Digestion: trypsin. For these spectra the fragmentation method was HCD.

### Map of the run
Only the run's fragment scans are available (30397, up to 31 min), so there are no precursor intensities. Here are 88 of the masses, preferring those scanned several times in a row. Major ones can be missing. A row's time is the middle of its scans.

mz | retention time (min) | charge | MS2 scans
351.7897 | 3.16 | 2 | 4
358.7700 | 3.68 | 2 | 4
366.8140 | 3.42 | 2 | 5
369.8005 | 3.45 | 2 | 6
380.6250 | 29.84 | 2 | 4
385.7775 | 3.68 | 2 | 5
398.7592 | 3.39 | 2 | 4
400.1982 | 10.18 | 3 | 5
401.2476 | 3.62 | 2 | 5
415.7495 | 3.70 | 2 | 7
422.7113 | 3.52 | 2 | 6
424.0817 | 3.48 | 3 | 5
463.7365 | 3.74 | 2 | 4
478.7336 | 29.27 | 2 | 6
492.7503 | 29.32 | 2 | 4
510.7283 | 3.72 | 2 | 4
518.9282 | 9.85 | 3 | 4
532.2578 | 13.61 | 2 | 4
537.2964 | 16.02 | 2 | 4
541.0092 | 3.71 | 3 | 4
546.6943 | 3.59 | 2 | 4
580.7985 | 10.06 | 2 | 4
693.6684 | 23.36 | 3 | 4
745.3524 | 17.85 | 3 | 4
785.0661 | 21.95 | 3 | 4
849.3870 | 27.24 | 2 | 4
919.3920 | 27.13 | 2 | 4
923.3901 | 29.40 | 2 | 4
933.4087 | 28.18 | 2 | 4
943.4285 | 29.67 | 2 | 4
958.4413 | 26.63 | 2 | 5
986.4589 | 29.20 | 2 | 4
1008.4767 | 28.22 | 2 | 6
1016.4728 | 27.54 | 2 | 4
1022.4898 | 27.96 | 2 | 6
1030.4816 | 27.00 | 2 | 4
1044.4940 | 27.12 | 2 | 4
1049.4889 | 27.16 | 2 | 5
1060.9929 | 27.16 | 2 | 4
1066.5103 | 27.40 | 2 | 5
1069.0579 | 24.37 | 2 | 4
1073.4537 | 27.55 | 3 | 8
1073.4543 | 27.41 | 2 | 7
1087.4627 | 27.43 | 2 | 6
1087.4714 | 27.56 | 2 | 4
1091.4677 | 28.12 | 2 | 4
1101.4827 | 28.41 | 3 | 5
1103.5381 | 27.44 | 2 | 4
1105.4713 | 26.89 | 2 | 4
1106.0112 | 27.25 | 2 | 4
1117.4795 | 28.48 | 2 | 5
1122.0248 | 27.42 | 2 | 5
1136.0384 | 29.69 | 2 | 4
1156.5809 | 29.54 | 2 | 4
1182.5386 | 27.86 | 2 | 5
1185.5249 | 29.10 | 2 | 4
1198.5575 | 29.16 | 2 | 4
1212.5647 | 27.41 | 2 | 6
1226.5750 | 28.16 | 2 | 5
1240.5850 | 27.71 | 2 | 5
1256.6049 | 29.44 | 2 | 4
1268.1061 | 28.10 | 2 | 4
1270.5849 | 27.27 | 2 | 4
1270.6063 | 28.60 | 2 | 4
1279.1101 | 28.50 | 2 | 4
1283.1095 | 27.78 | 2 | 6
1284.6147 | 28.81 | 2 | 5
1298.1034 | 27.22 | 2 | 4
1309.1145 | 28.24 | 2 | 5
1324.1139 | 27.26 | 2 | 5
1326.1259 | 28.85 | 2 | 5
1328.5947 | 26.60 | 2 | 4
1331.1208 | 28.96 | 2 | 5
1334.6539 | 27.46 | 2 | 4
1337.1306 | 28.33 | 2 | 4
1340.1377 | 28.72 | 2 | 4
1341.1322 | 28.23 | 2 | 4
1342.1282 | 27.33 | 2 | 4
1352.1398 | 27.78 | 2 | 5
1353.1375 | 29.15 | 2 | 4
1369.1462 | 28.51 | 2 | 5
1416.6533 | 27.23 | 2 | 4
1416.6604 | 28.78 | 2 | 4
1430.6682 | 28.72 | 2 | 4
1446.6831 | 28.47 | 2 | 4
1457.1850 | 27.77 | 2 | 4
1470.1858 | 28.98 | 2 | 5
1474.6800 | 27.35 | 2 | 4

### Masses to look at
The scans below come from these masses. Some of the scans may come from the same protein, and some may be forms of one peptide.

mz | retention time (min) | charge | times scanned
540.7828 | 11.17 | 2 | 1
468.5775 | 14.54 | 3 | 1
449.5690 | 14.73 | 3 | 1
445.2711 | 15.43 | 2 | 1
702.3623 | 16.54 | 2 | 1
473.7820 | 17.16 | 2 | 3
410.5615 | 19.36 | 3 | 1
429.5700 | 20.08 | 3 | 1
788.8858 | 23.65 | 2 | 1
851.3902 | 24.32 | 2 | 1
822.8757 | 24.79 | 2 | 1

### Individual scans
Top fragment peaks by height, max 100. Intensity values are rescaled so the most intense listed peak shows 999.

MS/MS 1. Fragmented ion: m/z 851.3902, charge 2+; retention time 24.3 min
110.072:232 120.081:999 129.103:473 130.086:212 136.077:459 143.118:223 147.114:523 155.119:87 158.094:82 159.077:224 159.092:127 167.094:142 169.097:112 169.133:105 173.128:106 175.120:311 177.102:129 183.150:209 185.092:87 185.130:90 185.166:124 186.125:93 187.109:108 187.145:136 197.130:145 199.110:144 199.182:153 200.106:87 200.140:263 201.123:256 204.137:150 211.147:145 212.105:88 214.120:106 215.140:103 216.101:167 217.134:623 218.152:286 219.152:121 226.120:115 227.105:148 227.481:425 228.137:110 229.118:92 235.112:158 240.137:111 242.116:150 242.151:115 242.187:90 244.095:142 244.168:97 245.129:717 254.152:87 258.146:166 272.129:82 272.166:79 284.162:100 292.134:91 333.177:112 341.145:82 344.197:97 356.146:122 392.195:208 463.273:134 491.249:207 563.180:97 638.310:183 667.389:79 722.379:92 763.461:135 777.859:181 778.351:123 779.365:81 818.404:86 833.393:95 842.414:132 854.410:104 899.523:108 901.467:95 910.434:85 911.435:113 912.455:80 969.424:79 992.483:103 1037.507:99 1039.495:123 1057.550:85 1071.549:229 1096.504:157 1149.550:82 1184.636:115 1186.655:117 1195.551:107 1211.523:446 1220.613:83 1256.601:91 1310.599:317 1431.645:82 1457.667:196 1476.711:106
Peptide call: FPFVDANTD(+57.02)FSADAK (0.65)
Annotation: 120.081 is immonium F, 129.103 is y1-H2O, 130.086 is y1-NH3, 147.114 is y1, 200.140 is y2-H2O, 201.123 is y2-NH3, 217.134 is a2, 218.152 is y2, 245.129 is b2, 333.177 is y3, 344.197 is internal PFV, 392.195 is b3, 491.249 is y5, 638.310 is y6, 777.859 is y14++, 1096.504 is y10, 1211.523 is b10, 1310.599 is y12, 1457.667 is y13

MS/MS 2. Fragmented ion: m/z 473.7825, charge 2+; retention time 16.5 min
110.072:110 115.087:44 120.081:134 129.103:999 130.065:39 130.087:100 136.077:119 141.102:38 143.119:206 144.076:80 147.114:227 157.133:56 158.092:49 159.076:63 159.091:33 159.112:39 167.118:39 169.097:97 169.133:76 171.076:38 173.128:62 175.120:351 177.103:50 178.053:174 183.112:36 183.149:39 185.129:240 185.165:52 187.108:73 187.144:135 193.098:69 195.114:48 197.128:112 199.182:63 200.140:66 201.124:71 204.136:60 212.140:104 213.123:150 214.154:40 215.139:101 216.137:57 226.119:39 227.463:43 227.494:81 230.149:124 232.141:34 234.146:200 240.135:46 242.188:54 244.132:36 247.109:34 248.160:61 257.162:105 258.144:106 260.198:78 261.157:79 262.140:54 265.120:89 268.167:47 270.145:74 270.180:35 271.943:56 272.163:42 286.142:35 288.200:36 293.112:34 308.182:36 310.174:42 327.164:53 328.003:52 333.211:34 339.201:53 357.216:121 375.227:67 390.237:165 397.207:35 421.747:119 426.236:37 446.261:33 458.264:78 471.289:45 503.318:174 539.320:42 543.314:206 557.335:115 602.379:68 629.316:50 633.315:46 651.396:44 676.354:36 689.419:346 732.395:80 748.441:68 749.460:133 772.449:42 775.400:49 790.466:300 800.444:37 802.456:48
Peptide call: (+57.02)-VTSVIGVSK (0.85)
Annotation: 129.103 is a1, 130.087 is y1-NH3, 147.114 is y1, 187.108 is y4-NH3++, 216.137 is y2-H2O, 230.149 is a2, 234.146 is y2, 240.135 is b2-H2O, 258.144 is b2, 270.180 is internal VIG, 327.164 is b3-H2O, 333.211 is y3, 390.237 is y4, 426.236 is b4-H2O, 503.318 is y5, 539.320 is b5-H2O, 557.335 is b5, 602.379 is y6, 689.419 is y7, 772.449 is y8-H2O, 790.466 is y8, 800.444 is b8

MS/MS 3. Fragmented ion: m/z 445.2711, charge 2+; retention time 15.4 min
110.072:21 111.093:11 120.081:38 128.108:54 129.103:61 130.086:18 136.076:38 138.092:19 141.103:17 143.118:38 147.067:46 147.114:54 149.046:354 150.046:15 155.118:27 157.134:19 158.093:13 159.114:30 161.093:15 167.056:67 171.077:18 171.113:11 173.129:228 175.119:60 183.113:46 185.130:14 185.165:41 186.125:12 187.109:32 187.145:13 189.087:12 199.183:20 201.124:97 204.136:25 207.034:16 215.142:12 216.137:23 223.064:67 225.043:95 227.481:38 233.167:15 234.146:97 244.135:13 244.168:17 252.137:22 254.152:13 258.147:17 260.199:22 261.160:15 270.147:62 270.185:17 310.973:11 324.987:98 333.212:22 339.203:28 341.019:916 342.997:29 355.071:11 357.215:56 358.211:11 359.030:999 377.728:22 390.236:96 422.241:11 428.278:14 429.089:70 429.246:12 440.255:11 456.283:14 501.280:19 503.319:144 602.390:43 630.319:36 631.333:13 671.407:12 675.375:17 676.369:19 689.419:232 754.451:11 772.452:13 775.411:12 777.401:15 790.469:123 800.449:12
Relative to scan 2, this peptide measures about 57.02 Da lighter. Recurring here: scan 2's y1, y2, y3, y4, y5, y6, y7 and y8. Shifted by that mass: scan 2's b2 to 201.124.
Peptide call: VTSVIGVSK (0.99)
Annotation: 129.103 is y1-H2O, 130.086 is y1-NH3, 147.114 is y1, 173.129 is a2, 183.113 is b2-H2O, 187.109 is y4-NH3++, 201.124 is b2, 216.137 is y2-H2O, 234.146 is y2, 270.147 is b3-H2O, 333.212 is y3, 357.215 is internal SVIG, 390.236 is y4, 503.319 is y5, 602.390 is y6, 671.407 is y7-H2O, 689.419 is y7, 772.452 is y8-H2O, 790.469 is y8

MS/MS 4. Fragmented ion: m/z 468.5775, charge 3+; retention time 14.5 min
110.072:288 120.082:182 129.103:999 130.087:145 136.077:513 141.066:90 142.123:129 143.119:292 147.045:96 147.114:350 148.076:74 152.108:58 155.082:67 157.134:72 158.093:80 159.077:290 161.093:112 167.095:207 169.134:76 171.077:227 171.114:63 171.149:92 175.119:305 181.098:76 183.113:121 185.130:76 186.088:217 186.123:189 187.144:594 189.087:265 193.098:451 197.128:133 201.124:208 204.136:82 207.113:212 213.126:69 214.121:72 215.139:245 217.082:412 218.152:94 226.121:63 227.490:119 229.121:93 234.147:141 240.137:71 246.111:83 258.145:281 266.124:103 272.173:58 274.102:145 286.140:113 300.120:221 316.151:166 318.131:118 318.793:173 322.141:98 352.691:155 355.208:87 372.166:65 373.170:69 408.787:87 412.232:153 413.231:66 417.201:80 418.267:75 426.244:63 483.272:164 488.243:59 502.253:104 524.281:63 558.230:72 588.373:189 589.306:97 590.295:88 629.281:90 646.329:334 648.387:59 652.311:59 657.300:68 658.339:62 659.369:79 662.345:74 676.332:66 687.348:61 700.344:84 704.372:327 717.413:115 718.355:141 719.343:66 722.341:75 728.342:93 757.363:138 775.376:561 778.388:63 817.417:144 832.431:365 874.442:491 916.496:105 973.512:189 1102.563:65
Peptide call: ITSEVVEYAH(+57.02)AK (0.75)
Annotation: 110.072 is immonium H, 129.103 is y1-H2O, 130.087 is y1-NH3, 136.077 is immonium Y, 147.114 is y1, 187.144 is a2, 197.128 is b2-H2O, 201.124 is y2-NH3, 215.139 is b2, 218.152 is y2, 300.120 is internal TSE-H2O, 316.151 is internal SEV, 318.131 is internal TSE, 412.232 is y3, 417.201 is internal TSEV, 483.272 is y4, 558.230 is internal EYAH(+57.02), 646.329 is y5, 757.363 is y6-H2O, 775.376 is y6, 874.442 is y7, 973.512 is y8, 1102.563 is y9

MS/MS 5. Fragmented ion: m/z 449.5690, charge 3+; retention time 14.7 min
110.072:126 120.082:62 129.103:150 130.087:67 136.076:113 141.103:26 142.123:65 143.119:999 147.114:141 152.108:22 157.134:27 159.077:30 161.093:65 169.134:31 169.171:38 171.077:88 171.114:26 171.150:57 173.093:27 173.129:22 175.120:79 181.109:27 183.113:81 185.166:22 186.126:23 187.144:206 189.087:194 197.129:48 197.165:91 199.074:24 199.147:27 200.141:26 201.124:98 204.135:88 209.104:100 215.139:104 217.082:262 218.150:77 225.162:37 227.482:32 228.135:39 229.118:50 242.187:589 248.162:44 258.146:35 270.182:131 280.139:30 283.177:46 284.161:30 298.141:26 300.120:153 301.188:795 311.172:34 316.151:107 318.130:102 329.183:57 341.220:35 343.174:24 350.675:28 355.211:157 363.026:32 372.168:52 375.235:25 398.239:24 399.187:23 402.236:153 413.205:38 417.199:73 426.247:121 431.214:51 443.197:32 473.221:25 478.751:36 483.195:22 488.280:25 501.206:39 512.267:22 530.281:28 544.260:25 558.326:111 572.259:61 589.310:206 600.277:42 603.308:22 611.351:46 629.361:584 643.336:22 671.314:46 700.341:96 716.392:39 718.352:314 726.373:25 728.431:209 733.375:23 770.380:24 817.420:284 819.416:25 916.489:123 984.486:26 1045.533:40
Peptide call: ITSEVVEYAHAK (0.99)
Annotation: 110.072 is immonium H, 129.103 is y1-H2O, 130.087 is y1-NH3, 136.076 is immonium Y, 147.114 is y1, 187.144 is a2, 197.129 is b2-H2O, 200.141 is y2-H2O, 201.124 is y2-NH3, 215.139 is b2, 218.150 is y2, 280.139 is internal AHA, 284.161 is b3-H2O, 298.141 is internal SEV-H2O, 300.120 is internal TSE-H2O, 316.151 is internal SEV, 318.130 is internal TSE, 350.675 is y6-H2O++, 355.211 is y3, 372.168 is internal YAH, 413.205 is b4-H2O, 417.199 is internal TSEV, 426.247 is y4, 431.214 is b4, 501.206 is internal EYAH, 512.267 is b5-H2O, 530.281 is b5, 589.310 is y5, 700.341 is y6-H2O, 718.352 is y6, 817.420 is y7, 916.489 is y8, 1045.533 is y9

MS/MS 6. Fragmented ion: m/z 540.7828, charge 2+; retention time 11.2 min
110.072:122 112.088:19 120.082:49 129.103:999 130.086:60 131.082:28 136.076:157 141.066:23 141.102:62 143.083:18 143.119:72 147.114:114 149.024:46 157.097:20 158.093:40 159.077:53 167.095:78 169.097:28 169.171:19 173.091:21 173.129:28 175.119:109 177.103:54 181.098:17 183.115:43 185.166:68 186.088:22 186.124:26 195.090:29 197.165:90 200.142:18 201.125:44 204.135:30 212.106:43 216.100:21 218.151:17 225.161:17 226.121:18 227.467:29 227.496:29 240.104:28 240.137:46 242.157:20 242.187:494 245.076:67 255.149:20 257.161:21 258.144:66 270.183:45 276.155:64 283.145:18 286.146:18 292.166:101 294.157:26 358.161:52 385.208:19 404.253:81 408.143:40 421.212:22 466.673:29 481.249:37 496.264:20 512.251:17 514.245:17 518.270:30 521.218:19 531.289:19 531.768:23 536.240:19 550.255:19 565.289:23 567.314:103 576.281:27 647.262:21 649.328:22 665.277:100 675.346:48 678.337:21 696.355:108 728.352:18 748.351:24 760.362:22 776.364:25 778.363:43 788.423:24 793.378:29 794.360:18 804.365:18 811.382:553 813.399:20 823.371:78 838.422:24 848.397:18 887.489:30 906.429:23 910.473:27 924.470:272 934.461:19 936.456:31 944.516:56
Peptide call: (+57.02)-VIDEYKEK (0.80)
Annotation: 129.103 is a1, 130.086 is y1-NH3, 136.076 is immonium Y, 147.114 is y1, 157.097 is b1, 242.187 is a2, 245.076 is internal DE, 258.144 is y2-H2O, 270.183 is b2, 276.155 is y2, 292.166 is internal YK, 358.161 is internal IDE, 385.208 is b3, 404.253 is y3, 408.143 is internal DEY, 514.245 is b4, 531.768 is prec-H2O++, 536.240 is internal DEYK, 550.255 is internal EYKE, 567.314 is y4, 678.337 is y5-H2O, 696.355 is y5, 793.378 is y6-H2O, 794.360 is y6-NH3, 811.382 is y6, 924.470 is y7, 934.461 is b7

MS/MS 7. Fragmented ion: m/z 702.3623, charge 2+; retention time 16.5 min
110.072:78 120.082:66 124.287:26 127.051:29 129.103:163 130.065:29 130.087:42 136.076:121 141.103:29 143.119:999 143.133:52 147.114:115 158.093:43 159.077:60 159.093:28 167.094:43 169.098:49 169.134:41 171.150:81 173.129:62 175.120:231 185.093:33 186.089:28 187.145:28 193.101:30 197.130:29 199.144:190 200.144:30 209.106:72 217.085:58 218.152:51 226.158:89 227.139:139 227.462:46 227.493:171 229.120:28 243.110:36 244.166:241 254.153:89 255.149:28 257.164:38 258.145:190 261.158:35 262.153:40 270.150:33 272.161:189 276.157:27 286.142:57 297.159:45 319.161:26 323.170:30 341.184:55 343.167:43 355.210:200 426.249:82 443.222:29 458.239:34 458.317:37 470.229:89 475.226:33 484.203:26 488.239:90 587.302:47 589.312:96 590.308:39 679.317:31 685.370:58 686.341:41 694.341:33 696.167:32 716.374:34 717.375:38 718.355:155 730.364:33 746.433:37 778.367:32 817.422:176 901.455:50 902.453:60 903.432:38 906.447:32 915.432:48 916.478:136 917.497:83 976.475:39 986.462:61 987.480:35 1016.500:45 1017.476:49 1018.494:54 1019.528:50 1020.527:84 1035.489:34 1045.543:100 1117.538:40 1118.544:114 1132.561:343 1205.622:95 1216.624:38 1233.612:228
Against scan 5, this peptide measures about 57.02 Da heavier. Recurring here: that scan's y2, y3, y4, y5, y6, y7, y8 and y9. Shifted by that mass: that scan's b2 to 272.161, b4 to 488.239, b5 to 587.302.
Peptide call: (+57.02)-ITSEVVEYAHAK (0.85)
Annotation: 110.072 is immonium H, 129.103 is y1-H2O, 130.087 is y1-NH3, 136.076 is immonium Y, 143.119 is a1, 147.114 is y1, 171.150 is internal VV-CO, 199.144 is internal VV, 209.106 is internal AH, 217.085 is internal SE, 218.152 is y2, 229.120 is internal EV, 244.166 is a2, 254.153 is b2-H2O, 272.161 is b2, 341.184 is b3-H2O, 355.210 is y3, 426.249 is y4, 470.229 is b4-H2O, 488.239 is b4, 587.302 is b5, 589.312 is y5, 718.355 is y6, 817.422 is y7, 916.478 is y8, 1045.543 is y9, 1132.561 is y10, 1233.612 is y11

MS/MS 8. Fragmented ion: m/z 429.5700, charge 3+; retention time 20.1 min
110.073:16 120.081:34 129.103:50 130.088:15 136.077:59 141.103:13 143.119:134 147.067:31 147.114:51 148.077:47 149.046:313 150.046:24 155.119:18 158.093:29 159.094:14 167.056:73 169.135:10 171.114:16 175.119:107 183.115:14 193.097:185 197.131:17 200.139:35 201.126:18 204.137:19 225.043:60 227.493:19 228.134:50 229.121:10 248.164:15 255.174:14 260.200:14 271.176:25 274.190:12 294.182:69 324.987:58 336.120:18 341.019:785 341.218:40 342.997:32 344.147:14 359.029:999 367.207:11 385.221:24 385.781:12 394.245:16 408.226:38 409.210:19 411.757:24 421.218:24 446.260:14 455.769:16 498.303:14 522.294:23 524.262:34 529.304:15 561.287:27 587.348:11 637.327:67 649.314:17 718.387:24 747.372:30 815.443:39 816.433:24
Peptide call: (+57.02)-IGIMPGYIHTK (0.40)
Annotation: 110.073 is immonium H, 129.103 is y1-H2O, 130.088 is y1-NH3, 136.077 is immonium Y, 143.119 is a1, 147.114 is y1, 171.114 is b1, 200.139 is a2, 228.134 is b2, 248.164 is y2, 341.218 is b3, 367.207 is y3-H2O, 385.221 is y3, 408.226 is y7++, 498.303 is y4, 718.387 is y6, 815.443 is y7

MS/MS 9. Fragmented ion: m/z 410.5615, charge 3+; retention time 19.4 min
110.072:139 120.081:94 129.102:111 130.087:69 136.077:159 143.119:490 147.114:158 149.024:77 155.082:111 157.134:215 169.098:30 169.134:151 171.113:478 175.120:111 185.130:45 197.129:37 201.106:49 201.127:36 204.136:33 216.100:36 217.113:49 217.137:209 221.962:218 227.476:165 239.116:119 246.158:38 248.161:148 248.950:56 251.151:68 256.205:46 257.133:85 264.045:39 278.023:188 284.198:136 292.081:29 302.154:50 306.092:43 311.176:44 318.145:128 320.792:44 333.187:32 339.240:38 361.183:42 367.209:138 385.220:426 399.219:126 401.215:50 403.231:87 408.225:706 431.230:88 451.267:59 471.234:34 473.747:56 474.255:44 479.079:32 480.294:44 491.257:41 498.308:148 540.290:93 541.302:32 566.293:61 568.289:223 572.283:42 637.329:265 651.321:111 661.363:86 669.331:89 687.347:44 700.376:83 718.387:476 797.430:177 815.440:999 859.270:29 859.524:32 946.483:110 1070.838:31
Peptide call: IGIMPGYIHTK (0.99)
Annotation: 110.072 is immonium H, 129.102 is y1-H2O, 130.087 is y1-NH3, 136.077 is immonium Y, 143.119 is a2, 147.114 is y1, 155.082 is internal PG, 171.113 is b2, 239.116 is internal HT, 248.161 is y2, 251.151 is internal IH, 256.205 is a3, 284.198 is b3, 302.154 is internal GIM, 318.145 is internal PGY, 367.209 is y3-H2O, 385.220 is y3, 399.219 is y7-H2O++, 408.225 is y7++, 431.230 is internal PGYI, 471.234 is internal GYIH, 473.747 is y8++, 480.294 is y4-H2O, 498.308 is y4, 568.289 is internal PGYIH, 661.363 is y5, 700.376 is y6-H2O, 718.387 is y6, 797.430 is y7-H2O, 815.440 is y7, 946.483 is y8

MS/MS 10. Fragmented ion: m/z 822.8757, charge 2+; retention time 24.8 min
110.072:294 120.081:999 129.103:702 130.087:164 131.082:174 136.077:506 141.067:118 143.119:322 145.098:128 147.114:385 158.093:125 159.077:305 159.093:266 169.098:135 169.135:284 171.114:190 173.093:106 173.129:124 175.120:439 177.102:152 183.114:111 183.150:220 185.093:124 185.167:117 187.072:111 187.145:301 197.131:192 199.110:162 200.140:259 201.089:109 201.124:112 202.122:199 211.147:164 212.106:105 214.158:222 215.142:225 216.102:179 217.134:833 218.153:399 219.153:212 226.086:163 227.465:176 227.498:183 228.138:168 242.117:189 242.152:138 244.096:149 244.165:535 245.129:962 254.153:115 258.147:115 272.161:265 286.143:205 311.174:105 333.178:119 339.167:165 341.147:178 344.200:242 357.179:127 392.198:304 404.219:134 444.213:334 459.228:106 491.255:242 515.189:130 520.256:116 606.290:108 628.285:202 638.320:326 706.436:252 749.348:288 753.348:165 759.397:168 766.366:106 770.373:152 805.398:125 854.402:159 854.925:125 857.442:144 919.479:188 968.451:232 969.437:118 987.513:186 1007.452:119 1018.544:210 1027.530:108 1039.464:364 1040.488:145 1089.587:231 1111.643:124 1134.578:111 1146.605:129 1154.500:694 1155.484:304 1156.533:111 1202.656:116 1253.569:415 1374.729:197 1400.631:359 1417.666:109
Peptide call: FPFVDANTDFSADAK (0.99)
Annotation: 120.081 is immonium F, 129.103 is y1-H2O, 130.087 is y1-NH3, 147.114 is y1, 200.140 is y2-H2O, 201.124 is y2-NH3, 217.134 is a2, 218.153 is y2, 245.129 is b2, 286.143 is internal VDA, 333.178 is y3, 344.200 is internal PFV, 392.198 is b3, 404.219 is y4, 459.228 is internal PFVD, 491.255 is y5, 606.290 is b5, 638.320 is y6, 749.348 is y14++, 753.348 is y7, 854.402 is y8, 1007.452 is b9, 1039.464 is y10, 1154.500 is b10, 1253.569 is y12, 1400.631 is y13

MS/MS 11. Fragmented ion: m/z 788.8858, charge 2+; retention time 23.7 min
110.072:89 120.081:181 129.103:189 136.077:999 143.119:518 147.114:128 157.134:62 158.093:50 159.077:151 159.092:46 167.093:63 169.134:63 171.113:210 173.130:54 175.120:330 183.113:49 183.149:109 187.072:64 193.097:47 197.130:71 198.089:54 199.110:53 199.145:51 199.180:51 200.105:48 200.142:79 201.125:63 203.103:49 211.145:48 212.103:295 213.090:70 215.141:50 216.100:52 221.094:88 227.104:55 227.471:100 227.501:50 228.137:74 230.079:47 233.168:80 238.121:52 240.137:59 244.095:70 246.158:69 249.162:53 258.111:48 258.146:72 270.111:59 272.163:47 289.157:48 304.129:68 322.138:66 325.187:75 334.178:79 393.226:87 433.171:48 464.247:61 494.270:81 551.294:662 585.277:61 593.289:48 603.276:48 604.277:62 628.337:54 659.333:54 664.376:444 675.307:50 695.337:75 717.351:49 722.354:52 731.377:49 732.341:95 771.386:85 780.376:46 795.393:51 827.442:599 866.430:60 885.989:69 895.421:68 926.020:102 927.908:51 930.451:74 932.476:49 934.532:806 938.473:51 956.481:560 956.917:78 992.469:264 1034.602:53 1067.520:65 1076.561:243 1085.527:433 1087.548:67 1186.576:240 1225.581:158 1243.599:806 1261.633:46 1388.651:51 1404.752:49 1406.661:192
Peptide call: GLYGTEEYIGTFAR (0.99)
Annotation: 120.081 is immonium F, 136.077 is immonium Y, 143.119 is a2, 158.093 is y1-NH3, 159.077 is internal GT, 171.113 is b2, 175.120 is y1, 193.097 is internal YG-CO, 221.094 is internal YG, 246.158 is y2, 272.163 is internal IGT, 304.129 is internal YGT-H2O, 322.138 is internal YGT, 334.178 is b3, 393.226 is y3, 494.270 is y4, 551.294 is y5, 585.277 is y10-NH3++, 603.276 is b6-H2O, 664.376 is y6, 780.376 is prec-NH3++, 827.442 is y7, 938.473 is y8-H2O, 956.481 is y8, 1067.520 is y9-H2O, 1085.527 is y9, 1186.576 is y10, 1225.581 is y11-H2O, 1243.599 is y11, 1388.651 is y12-H2O, 1406.661 is y12

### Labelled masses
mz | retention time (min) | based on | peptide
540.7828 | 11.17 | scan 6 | (+57.02)-VIDEYKEK (uncertain)
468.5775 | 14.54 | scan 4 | ITSEVVEYAH(+57.02)AK (uncertain)
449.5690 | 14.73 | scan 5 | ITSEVVEYAHAK
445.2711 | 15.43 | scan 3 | VTSVIGVSK
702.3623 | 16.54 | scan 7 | (+57.02)-ITSEVVEYAHAK
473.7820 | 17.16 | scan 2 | (+57.02)-VTSVIGVSK
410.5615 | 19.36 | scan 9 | IGIMPGYIHTK
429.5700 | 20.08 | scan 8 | (+57.02)-IGIMPGYIHTK (only a guess)
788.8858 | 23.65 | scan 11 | GLYGTEEYIGTFAR
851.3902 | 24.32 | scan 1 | FPFVDANTD(+57.02)FSADAK (uncertain)
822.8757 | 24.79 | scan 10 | FPFVDANTDFSADAK